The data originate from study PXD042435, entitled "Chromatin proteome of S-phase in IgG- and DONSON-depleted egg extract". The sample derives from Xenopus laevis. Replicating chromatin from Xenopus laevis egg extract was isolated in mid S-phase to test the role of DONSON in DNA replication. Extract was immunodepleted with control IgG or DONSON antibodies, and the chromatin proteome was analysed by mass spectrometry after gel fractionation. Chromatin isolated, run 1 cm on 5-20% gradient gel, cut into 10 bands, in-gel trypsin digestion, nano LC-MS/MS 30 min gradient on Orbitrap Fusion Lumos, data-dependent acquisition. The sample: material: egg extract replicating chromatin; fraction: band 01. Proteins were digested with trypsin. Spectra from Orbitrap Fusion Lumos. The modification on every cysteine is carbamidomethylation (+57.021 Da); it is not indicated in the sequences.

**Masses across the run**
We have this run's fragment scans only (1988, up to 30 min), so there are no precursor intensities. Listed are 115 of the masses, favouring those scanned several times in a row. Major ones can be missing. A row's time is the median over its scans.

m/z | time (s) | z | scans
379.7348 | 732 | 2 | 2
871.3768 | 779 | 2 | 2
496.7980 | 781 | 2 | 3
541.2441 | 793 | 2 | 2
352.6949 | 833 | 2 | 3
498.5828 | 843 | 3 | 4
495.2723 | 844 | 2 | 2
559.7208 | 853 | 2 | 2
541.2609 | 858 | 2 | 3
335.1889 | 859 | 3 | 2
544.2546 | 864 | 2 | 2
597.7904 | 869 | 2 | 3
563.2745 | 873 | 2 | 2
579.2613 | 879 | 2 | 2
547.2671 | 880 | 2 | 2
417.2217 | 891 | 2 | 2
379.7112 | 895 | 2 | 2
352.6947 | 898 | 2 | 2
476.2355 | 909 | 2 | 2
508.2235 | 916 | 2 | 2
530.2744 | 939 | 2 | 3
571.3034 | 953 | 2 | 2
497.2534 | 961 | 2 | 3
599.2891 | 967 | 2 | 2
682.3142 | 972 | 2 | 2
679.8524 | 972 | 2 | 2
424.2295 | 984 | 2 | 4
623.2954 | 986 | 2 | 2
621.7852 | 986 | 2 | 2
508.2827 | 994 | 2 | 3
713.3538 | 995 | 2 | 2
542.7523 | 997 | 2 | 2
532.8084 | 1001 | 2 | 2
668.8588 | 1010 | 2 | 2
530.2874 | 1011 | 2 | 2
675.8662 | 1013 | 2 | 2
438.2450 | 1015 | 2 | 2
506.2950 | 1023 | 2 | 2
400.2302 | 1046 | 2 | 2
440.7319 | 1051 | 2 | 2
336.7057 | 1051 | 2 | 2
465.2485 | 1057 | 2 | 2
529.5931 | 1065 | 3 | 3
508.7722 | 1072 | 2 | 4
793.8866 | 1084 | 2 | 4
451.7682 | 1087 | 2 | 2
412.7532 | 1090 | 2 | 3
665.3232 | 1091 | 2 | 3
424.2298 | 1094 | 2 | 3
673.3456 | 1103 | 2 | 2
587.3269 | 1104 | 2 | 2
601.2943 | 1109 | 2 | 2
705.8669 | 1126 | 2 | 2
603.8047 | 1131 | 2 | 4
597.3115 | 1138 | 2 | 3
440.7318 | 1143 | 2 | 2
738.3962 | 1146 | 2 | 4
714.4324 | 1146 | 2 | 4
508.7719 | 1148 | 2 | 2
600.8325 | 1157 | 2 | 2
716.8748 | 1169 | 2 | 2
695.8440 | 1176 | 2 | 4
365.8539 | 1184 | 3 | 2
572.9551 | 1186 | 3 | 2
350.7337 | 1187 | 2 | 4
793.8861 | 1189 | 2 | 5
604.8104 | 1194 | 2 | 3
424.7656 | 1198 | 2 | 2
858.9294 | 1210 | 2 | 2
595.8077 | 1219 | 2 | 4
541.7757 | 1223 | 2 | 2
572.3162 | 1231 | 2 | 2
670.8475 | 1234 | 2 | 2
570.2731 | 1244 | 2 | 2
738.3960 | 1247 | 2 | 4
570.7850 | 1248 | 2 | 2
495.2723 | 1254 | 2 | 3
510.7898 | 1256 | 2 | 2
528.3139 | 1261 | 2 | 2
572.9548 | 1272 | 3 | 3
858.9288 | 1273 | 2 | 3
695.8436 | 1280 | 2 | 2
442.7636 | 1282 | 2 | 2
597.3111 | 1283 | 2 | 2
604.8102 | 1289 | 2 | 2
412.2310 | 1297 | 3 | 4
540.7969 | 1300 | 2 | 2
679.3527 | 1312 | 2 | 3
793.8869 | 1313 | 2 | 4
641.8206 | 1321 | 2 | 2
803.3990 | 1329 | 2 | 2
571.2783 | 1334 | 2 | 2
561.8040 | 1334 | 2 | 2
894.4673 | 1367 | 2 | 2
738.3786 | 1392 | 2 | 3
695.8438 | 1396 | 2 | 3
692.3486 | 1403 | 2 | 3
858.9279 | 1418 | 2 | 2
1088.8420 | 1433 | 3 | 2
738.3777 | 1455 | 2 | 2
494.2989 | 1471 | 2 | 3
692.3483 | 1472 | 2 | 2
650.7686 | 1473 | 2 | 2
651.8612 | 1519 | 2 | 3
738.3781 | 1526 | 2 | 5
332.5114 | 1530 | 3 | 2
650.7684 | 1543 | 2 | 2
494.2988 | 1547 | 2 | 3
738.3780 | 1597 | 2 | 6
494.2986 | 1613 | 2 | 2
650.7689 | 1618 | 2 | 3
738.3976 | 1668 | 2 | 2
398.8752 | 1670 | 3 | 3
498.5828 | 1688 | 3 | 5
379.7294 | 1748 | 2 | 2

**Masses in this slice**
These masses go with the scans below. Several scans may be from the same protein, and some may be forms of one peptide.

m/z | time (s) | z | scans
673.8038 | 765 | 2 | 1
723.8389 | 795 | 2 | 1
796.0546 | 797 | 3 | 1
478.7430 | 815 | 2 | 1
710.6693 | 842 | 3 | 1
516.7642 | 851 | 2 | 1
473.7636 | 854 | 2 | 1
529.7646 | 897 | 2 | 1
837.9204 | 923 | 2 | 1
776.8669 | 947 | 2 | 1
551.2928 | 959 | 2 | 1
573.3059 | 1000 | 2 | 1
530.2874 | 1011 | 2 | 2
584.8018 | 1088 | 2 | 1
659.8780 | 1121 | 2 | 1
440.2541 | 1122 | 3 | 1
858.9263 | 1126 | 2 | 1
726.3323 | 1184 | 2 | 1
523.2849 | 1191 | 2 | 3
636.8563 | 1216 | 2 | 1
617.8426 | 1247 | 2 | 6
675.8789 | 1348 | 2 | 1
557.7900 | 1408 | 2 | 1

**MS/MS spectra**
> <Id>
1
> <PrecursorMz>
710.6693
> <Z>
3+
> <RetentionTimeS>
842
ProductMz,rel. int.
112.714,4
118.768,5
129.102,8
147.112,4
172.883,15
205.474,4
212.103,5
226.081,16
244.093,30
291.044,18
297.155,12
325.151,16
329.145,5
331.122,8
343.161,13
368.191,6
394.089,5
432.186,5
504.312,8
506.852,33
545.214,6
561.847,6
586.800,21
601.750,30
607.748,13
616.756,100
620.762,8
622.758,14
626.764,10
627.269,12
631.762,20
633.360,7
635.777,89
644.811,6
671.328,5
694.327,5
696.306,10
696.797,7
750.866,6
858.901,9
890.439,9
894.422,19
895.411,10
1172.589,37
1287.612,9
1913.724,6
Top hit: ENVASENVDPNAEQETQKK
Estimated confidence: firm
Source protein: Protein B4 (b4, P15308)
Ions assigned: 129.102 [y1-H2O]; 147.112 [y1]; 226.081 [b2-H2O]; 244.093 [b2]; 325.151 [b3-H2O]; 329.145 [int NVD]; 331.122 [int SEN]; 343.161 [b3]; 504.312 [y4]; 586.800 [y10²⁺]; 633.360 [y5]; 750.866 [y13²⁺]; 858.901 [y15²⁺]; 894.422 [y16²⁺]; 1172.589 [y10]; 1287.612 [y11]

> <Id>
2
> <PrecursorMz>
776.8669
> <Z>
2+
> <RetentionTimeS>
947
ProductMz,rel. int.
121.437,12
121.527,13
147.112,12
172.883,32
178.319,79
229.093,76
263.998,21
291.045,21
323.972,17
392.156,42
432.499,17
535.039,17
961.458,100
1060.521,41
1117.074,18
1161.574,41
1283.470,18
Top hit: NNYTVGENADSQIK
Estimated confidence: good
Source protein: Histone H1.0-A (h1-0-a, P22845)
Ions assigned: 147.112 [y1]; 229.093 [b2]; 392.156 [b3]; 961.458 [y9]; 1060.521 [y10]; 1161.574 [y11]

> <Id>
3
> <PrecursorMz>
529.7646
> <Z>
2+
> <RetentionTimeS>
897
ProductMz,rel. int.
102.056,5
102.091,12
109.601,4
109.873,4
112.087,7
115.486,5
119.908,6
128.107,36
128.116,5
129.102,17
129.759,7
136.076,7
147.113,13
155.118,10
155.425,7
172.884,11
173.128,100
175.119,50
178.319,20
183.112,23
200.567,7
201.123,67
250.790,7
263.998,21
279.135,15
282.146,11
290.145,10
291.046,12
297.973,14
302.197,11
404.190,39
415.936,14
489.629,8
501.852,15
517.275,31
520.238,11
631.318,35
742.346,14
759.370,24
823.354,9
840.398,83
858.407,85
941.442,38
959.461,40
Top hit: unknown

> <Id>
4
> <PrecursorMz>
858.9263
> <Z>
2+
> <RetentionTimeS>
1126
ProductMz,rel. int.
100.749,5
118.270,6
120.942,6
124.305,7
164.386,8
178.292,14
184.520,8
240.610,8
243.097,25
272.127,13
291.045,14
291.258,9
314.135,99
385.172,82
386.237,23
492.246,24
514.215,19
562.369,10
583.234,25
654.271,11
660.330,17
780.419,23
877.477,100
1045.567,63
Top hit: [Acetyl]-AEAAESAPAPPPAEPAAK
Estimated confidence: good
Source protein: Histone H1A (P06892)
Ions assigned: 243.097 [b2]; 314.135 [b3]; 385.172 [b4]; 386.237 [y4]; 492.246 [int PPPAE]; 514.215 [b5]; 583.234 [b6-H2O]; 654.271 [b7-H2O]; 780.419 [y8]; 877.477 [y9]; 1045.567 [y11]

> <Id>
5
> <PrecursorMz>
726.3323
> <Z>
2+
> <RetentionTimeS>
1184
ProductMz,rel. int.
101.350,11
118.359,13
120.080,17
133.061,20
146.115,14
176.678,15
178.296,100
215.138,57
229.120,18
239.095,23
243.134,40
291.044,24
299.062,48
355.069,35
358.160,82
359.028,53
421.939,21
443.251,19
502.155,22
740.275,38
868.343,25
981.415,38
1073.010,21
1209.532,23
Top hit: LEDLLQDSM[Oxidation]DEK
Estimated confidence: good
Source protein: Plectin isoform X1 (plec.S, A0A8J1L4U2)
Ions assigned: 215.138 [a2]; 243.134 [b2]; 358.160 [b3]; 740.275 [y6]; 868.343 [y7]; 981.415 [y8]; 1209.532 [y10]

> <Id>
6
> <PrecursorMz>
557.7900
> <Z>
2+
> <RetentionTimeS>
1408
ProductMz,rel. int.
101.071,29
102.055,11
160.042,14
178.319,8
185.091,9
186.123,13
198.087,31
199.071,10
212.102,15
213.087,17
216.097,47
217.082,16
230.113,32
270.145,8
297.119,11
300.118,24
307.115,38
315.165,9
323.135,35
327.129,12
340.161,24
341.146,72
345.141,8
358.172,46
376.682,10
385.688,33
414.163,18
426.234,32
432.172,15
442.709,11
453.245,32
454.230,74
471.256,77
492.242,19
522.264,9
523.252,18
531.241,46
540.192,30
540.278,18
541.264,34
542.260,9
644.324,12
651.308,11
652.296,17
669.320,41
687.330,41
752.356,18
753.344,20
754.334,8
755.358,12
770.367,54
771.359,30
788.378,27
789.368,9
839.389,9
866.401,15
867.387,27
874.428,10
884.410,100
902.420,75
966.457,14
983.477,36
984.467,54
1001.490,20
Top hit: not identified

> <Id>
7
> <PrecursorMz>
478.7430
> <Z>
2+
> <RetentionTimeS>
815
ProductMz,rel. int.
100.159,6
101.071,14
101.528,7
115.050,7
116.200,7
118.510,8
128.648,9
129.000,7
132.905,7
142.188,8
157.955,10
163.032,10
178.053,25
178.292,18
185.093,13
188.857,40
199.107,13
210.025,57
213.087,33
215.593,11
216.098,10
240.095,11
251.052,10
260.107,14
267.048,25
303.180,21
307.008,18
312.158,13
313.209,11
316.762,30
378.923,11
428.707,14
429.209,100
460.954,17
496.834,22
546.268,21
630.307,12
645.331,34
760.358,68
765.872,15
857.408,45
Top hit: VPDVQDGAR
Estimated confidence: firm
Source protein: Plectin isoform X1 (plec.S, A0A8J1L4U2)
Ions assigned: 101.071 [imm Q]; 303.180 [y3]; 312.158 [b3]; 429.209 [y8²⁺]; 546.268 [y5]; 645.331 [y6]; 760.358 [y7]; 857.408 [y8]

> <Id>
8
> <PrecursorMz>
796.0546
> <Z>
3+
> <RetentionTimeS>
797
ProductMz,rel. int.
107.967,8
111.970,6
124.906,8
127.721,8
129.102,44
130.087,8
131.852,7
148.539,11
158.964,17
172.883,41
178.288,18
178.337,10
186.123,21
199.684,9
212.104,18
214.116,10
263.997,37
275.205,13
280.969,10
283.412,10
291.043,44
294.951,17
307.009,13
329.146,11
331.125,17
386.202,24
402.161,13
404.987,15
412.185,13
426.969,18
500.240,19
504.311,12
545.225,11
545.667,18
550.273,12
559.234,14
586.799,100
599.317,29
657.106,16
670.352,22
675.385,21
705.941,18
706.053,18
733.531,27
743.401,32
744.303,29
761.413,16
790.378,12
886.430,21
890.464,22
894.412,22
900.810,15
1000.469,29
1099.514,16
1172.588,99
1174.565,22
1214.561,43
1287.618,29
Against scan 1, the neutral mass is about 256.16 Da heavier. Recurring here: scan 1's y4, y10, y10²⁺, y11 and y16²⁺. Shifted by that mass: scan 1's b2 to 500.240 (b5 here), b3 to 599.317 (b6 here).
Top hit: AGKENVASENVDPNAEQETQKK
Estimated confidence: firm
Source protein: Protein B4 (b4, P15308)
Ions assigned: 129.102 [y1-H2O]; 130.087 [y1-NH3]; 186.123 [int GK]; 212.104 [int PN]; 275.205 [y2]; 329.146 [int NVD]; 331.125 [int SEN]; 386.202 [b4]; 402.161 [int ASEN]; 412.185 [int PNAE]; 500.240 [b5]; 504.311 [y4]; 550.273 [b11²⁺]; 586.799 [y10²⁺]; 599.317 [b6]; 670.352 [b7]; 743.401 [y6-H2O]; 761.413 [y6]; 790.378 [precursor-NH3³⁺]; 886.430 [b9]; 890.464 [y7]; 894.412 [y16²⁺]; 1000.469 [b10]; 1172.588 [y10]; 1214.561 [b12]; 1287.618 [y11]

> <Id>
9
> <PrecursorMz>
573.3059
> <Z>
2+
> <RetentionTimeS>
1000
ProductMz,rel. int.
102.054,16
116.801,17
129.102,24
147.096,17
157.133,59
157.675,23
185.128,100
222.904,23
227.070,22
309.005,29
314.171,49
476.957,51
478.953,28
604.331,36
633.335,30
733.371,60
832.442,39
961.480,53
Top hit: LAEVESQLEK
Estimated confidence: good
Source protein: Plectin isoform X1 (plec.S, A0A8J1L4U2)
Ions assigned: 102.054 [imm E]; 129.102 [y1-H2O]; 157.133 [a2]; 185.128 [b2]; 314.171 [b3]; 604.331 [y5]; 733.371 [y6]; 832.442 [y7]; 961.480 [y8]

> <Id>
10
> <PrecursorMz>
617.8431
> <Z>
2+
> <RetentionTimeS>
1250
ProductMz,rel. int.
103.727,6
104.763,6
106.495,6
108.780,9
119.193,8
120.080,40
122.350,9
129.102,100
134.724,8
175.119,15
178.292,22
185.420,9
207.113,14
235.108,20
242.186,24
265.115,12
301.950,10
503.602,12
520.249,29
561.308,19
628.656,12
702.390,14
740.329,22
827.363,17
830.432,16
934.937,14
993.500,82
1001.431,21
Top hit: no reliable match

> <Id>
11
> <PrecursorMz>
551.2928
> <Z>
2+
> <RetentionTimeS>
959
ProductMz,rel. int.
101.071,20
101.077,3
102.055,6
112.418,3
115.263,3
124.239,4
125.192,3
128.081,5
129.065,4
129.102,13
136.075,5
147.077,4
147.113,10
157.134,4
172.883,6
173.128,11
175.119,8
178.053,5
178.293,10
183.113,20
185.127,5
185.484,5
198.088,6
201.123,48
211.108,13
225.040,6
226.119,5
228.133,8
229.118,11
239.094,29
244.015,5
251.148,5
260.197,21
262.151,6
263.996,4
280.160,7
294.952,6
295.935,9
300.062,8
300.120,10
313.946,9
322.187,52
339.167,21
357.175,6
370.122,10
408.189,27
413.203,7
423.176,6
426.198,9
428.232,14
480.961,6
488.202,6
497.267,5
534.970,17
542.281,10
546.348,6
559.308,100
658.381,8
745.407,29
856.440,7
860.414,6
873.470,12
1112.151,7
Top hit: EVQSVPSDLK
Estimated confidence: firm
Source protein: Plectin isoform X1 (plec.S, A0A8J1L4U2)
Ions assigned: 101.071 [imm Q]; 102.055 [a1]; 129.102 [y1-H2O]; 147.113 [y1]; 201.123 [a2]; 211.108 [b2-H2O]; 228.133 [int VQ]; 229.118 [b2]; 260.197 [y2]; 280.160 [y5²⁺]; 300.120 [int PSD]; 339.167 [b3-H2O]; 357.175 [b3]; 413.203 [int PSDL]; 426.198 [b4-H2O]; 428.232 [y8-H2O²⁺]; 542.281 [precursor-H2O²⁺]; 559.308 [y5]; 658.381 [y6]; 745.407 [y7]; 856.440 [y8-NH3]; 873.470 [y8]

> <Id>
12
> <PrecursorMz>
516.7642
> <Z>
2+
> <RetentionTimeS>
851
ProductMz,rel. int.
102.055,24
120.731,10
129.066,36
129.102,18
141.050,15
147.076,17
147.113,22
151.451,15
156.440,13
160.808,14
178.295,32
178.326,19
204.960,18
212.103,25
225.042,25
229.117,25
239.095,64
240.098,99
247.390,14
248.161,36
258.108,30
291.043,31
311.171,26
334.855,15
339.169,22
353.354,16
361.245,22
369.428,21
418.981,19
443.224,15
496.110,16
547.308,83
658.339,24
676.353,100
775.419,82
Top hit: EQVEGELTK
Estimated confidence: firm
Source protein: Plectin isoform X1 (plec.S, A0A8J1L4U2)
Ions assigned: 102.055 [a1]; 129.102 [y1-H2O]; 147.113 [y1]; 229.117 [int VE]; 240.098 [b2-H2O]; 248.161 [y2]; 258.108 [b2]; 339.169 [b3-H2O]; 361.245 [y3]; 547.308 [y5]; 658.339 [y6-H2O]; 676.353 [y6]; 775.419 [y7]

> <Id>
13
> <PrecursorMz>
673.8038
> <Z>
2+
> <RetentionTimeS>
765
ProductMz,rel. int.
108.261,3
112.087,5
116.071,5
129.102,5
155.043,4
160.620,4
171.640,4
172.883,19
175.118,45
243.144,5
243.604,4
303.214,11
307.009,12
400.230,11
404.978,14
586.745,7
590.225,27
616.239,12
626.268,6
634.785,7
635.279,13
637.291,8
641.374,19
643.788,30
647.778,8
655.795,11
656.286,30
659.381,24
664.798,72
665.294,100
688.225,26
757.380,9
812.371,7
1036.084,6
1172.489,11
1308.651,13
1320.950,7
Top hit: unidentified

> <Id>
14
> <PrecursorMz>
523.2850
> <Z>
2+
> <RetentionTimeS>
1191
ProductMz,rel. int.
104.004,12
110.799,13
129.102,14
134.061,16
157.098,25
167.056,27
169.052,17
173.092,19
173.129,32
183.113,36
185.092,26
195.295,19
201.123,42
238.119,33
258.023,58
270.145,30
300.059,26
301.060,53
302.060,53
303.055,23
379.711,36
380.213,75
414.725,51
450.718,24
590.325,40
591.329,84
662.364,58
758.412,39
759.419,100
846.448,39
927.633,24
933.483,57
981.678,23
Top hit: no peptide assigned

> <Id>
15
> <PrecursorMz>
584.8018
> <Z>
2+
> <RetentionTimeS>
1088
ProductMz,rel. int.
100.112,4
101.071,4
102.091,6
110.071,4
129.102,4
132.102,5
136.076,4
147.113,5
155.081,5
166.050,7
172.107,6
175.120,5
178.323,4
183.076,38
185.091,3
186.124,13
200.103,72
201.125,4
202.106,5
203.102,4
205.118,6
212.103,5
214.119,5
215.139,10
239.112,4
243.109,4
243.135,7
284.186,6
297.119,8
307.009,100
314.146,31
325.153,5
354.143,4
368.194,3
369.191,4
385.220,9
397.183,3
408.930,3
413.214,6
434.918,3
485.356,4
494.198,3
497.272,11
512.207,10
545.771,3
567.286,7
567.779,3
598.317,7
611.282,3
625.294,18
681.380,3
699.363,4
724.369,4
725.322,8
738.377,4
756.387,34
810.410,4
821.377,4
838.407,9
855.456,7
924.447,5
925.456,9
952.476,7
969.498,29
Top hit: unassigned

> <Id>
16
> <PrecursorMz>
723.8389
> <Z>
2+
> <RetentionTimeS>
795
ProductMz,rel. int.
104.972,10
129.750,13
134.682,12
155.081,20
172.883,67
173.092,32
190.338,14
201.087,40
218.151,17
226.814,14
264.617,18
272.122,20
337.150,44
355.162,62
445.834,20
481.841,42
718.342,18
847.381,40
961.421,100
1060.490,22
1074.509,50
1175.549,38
Top hit: EAATLNENQEEAK
Estimated confidence: firm
Source protein: Mki67 protein (mki67, Q0VA85)
Ions assigned: 173.092 [a2]; 201.087 [b2]; 218.151 [y2]; 272.122 [b3]; 355.162 [b4-H2O]; 718.342 [y6]; 847.381 [y7]; 961.421 [y8]; 1074.509 [y9]; 1175.549 [y10]

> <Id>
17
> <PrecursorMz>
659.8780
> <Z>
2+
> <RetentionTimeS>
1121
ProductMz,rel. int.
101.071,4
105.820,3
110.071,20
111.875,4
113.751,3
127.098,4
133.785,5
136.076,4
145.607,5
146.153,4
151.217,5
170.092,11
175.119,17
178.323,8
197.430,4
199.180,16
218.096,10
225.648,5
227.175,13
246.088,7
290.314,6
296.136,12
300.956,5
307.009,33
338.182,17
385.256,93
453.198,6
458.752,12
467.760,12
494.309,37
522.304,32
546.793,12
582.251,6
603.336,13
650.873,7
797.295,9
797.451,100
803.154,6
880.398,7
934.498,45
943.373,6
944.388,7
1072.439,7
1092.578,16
Top hit: ILSAHPTVDPLR
Estimated confidence: good
Source protein: Protein B4 (b4, P15308)
Ions assigned: 110.071 [imm H]; 175.119 [y1]; 199.180 [a2]; 227.175 [b2]; 296.136 [int SAH]; 385.256 [y3]; 458.752 [b9-H2O²⁺]; 494.309 [a5]; 522.304 [b5]; 546.793 [y10²⁺]; 603.336 [y11²⁺]; 650.873 [precursor-H2O²⁺]; 797.451 [y7]; 934.498 [b9]; 1092.578 [y10]

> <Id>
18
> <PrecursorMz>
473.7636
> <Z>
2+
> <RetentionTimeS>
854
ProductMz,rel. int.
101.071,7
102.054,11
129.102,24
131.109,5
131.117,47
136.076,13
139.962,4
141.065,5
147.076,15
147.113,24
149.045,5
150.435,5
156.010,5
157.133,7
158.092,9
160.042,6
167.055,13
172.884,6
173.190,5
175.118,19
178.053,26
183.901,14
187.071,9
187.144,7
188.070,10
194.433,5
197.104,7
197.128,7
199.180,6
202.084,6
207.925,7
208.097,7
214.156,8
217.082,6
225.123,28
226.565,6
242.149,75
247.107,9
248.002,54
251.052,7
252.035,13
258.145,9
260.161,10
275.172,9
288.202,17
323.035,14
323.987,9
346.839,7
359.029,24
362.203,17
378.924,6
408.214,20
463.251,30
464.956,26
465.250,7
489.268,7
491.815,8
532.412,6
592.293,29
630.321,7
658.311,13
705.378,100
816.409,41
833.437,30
Top hit: IQLETSQK
Estimated confidence: firm
Source protein: Plectin isoform X1 (plec.S, A0A8J1L4U2)
Ions assigned: 101.071 [imm Q]; 102.054 [imm E]; 129.102 [y1-H2O]; 147.113 [y1]; 214.156 [a2]; 225.123 [b2-NH3]; 242.149 [b2]; 258.145 [y2-NH3]; 275.172 [y2]; 362.203 [y3]; 408.214 [y7-H2O²⁺]; 463.251 [y4]; 465.250 [precursor-NH3²⁺]; 592.293 [y5]; 705.378 [y6]; 816.409 [y7-NH3]; 833.437 [y7]

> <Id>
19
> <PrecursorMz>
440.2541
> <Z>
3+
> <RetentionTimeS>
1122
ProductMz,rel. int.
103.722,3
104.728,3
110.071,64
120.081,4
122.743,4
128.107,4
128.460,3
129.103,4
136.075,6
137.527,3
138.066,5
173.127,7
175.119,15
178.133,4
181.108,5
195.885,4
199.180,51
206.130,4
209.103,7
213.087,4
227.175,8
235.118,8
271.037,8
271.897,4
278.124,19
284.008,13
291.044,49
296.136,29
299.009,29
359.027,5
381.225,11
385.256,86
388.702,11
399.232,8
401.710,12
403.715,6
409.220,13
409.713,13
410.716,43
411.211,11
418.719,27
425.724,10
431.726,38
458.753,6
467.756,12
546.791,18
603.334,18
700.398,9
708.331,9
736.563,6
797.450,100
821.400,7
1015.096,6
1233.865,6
The same neutral mass as scan 17, in a different charge state and at about the same time. Recurring here: that scan's b2, y1, y3, y7, y10²⁺ and y11²⁺.
Top hit: ILSAHPTVDPLR
Estimated confidence: firm
Source protein: Protein B4 (b4, P15308)
Ions assigned: 110.071 [imm H]; 175.119 [y1]; 181.108 [int AH-CO]; 199.180 [a2]; 209.103 [int AH]; 213.087 [int DP]; 227.175 [b2]; 235.118 [int HP]; 278.124 [int SAH-H2O]; 296.136 [int SAH]; 385.256 [y3]; 399.232 [y7²⁺]; 409.220 [int LSAH]; 458.753 [b9-H2O²⁺]; 467.756 [b9²⁺]; 546.791 [y10²⁺]; 603.334 [y11²⁺]; 700.398 [y6]; 797.450 [y7]

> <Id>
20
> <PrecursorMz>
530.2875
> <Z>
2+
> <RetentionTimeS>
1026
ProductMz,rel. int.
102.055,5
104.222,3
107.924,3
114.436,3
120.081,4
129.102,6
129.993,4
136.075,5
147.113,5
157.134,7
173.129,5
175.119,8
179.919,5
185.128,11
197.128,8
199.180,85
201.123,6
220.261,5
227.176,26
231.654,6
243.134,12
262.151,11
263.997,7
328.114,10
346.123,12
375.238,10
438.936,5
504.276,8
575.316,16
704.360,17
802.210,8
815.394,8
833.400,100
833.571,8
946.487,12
Top hit: LIEEAEISR
Estimated confidence: firm
Source protein: Plectin isoform X1 (plec.S, A0A8J1L4U2)
Ions assigned: 102.055 [imm E]; 173.129 [int IS-CO]; 175.119 [y1]; 199.180 [a2]; 201.123 [int IS]; 227.176 [b2]; 243.134 [int IE]; 262.151 [y2]; 375.238 [y3]; 504.276 [y4]; 575.316 [y5]; 704.360 [y6]; 815.394 [y7-H2O]; 833.400 [y7]; 946.487 [y8]

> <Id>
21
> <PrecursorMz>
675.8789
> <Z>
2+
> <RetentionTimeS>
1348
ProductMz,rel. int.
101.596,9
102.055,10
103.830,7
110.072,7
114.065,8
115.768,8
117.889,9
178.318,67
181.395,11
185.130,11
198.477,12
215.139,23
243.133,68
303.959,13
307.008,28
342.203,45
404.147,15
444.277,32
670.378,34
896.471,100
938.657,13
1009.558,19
Top hit: EIVIPEPEPSIK
Estimated confidence: good
Source protein: Serine/arginine repetitive matrix protein 1 (srrm1.S, A0A8J1MBL5)
Ions assigned: 102.055 [a1]; 215.139 [a2]; 243.133 [b2]; 342.203 [b3]; 444.277 [y4]; 670.378 [y6]; 896.471 [y8]; 1009.558 [y9]

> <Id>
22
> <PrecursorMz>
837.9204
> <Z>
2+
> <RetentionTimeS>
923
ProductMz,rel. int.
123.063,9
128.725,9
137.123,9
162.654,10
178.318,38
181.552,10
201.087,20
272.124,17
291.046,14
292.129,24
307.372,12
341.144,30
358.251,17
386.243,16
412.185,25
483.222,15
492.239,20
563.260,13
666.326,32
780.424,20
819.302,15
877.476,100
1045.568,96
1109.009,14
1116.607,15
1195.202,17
Against scan 4, this peptide measures about 42.01 Da lighter. Recurring here: scan 4's y4, y8, y9 and y11. Shifted by that mass: scan 4's b2 to 201.087, b3 to 272.124.
Top hit: AEAAESAPAPPPAEPAAK
Estimated confidence: good
Source protein: Histone H1A (P06892)
Ions assigned: 201.087 [b2]; 272.124 [b3]; 386.243 [y4]; 780.424 [y8]; 877.476 [y9]; 1045.568 [y11]; 1116.607 [y12]

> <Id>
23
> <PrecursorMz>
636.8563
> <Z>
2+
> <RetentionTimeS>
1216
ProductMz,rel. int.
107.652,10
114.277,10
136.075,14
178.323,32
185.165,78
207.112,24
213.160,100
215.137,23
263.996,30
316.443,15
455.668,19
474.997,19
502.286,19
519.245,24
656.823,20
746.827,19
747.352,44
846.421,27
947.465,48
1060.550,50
Top hit: IVITVVEENEK
Estimated confidence: firm
Source protein: Plectin isoform X1 (plec.S, A0A8J1L4U2)
Ions assigned: 185.165 [a2]; 213.160 [b2]; 215.137 [int IT]; 519.245 [y4]; 747.352 [y6]; 846.421 [y7]; 947.465 [y8]; 1060.550 [y9]

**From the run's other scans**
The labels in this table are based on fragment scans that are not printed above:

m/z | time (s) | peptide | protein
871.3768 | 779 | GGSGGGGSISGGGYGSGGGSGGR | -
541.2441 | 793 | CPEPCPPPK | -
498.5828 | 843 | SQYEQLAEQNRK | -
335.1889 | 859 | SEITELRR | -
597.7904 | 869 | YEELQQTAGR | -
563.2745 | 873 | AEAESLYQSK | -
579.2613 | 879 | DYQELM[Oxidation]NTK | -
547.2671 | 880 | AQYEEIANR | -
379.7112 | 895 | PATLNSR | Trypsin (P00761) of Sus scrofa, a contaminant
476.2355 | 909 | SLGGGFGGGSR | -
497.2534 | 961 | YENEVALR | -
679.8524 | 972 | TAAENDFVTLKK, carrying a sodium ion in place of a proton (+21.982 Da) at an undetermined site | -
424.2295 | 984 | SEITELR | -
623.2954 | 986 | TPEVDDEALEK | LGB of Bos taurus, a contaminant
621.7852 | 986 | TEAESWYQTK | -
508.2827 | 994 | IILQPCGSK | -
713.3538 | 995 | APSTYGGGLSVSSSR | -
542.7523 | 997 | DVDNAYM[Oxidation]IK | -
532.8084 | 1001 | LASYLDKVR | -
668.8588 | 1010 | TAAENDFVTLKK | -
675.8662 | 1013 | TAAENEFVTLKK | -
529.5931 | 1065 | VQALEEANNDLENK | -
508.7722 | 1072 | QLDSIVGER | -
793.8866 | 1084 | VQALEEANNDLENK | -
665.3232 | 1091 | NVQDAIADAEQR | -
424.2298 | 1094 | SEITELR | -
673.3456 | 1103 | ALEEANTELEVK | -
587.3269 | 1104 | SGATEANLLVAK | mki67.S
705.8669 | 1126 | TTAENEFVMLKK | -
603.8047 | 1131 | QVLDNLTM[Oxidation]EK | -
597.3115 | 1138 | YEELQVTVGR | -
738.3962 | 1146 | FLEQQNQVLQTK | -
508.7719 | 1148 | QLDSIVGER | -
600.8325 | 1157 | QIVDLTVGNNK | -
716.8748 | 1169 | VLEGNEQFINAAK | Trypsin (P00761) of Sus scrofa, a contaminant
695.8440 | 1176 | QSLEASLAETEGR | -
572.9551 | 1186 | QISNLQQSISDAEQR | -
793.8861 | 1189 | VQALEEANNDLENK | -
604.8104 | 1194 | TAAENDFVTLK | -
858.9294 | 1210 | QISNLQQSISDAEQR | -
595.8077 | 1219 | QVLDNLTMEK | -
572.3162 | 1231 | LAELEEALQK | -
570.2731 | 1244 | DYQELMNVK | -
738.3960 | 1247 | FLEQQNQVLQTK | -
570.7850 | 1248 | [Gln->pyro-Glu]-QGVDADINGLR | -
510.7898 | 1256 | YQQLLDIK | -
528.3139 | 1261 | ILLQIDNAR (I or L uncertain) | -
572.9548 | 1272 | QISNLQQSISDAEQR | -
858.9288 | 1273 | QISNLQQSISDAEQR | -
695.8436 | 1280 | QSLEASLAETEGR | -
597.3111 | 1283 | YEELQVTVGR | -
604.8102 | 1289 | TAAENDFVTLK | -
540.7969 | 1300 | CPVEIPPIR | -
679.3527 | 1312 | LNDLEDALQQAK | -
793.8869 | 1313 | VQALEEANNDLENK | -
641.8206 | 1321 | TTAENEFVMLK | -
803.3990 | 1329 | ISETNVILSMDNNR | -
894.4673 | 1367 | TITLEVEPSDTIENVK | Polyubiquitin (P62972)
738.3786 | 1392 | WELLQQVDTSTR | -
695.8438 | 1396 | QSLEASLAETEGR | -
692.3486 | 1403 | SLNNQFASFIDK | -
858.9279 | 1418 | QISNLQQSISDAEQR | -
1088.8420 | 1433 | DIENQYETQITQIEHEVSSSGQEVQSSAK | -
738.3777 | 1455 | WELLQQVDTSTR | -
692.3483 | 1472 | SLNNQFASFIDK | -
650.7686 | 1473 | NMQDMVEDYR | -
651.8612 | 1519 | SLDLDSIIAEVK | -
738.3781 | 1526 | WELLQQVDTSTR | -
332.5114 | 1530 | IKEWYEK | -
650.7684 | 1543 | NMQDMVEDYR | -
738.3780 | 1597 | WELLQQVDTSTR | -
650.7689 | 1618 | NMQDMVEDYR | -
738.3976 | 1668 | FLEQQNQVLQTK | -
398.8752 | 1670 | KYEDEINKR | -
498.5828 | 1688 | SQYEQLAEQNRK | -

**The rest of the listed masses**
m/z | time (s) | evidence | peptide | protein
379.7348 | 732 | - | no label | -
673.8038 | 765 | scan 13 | no label | -
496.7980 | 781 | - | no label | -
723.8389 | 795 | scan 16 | EAATLNENQEEAK | mki67
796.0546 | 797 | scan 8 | AGKENVASENVDPNAEQETQKK | b4
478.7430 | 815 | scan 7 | VPDVQDGAR | plec.S
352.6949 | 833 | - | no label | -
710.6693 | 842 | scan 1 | ENVASENVDPNAEQETQKK | b4
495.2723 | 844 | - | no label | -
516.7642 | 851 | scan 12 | EQVEGELTK | plec.S
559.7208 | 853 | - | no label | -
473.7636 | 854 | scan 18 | IQLETSQK | plec.S
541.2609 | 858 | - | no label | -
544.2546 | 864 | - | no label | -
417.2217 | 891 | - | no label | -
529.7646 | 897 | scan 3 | no label | -
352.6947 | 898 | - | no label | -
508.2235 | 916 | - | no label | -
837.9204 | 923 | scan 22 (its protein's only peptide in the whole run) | AEAAESAPAPPPAEPAAK | Histone H1A (P06892) (rests on one peptide)
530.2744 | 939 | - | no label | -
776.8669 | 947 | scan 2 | NNYTVGENADSQIK | h1-0-a
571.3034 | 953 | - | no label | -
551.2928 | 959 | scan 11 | EVQSVPSDLK | plec.S
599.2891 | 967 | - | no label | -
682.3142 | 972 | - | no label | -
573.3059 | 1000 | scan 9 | LAEVESQLEK | plec.S
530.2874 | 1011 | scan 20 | LIEEAEISR | plec.S
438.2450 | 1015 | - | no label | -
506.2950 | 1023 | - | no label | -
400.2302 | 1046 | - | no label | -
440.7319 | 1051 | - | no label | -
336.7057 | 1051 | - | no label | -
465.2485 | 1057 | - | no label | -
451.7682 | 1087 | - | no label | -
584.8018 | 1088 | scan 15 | no label | -
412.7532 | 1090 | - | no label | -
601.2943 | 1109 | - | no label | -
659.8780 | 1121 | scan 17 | ILSAHPTVDPLR | b4
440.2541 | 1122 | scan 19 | ILSAHPTVDPLR | b4
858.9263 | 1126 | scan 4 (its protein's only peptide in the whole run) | [Acetyl]-AEAAESAPAPPPAEPAAK | Histone H1A (P06892) (rests on one peptide)
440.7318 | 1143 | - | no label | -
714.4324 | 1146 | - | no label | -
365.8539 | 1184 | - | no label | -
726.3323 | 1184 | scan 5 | LEDLLQDSM[Oxidation]DEK | plec.S
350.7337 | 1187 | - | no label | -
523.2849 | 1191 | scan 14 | no label | -
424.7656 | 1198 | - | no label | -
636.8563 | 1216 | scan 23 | IVITVVEENEK | plec.S
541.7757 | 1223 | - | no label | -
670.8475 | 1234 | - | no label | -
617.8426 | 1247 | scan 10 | no label | -
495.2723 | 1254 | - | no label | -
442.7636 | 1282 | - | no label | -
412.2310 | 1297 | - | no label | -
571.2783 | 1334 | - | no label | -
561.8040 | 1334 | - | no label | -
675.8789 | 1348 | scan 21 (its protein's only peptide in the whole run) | EIVIPEPEPSIK | srrm1.S (rests on one peptide)
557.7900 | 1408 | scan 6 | no label | -
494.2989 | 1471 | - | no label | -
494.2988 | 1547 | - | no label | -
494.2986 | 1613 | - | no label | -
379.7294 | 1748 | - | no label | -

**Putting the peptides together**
- Scans 1, 8, 17 and 19: 3 peptides of Protein B4 (b4, P15308). These scans cover residues 70-81 and 125-146 of its 273 residues.
- Scans 5, 7, 9, 11, 12, 18, 20 and 23: 8 peptides of Plectin isoform X1 (plec.S, A0A8J1L4U2). These scans cover residues 1106-1114, 1598-1609, 1952-1961, 2200-2209, 2277-2285, 2297-2304, 3020-3028 and 3798-3808 of its 5414 residues.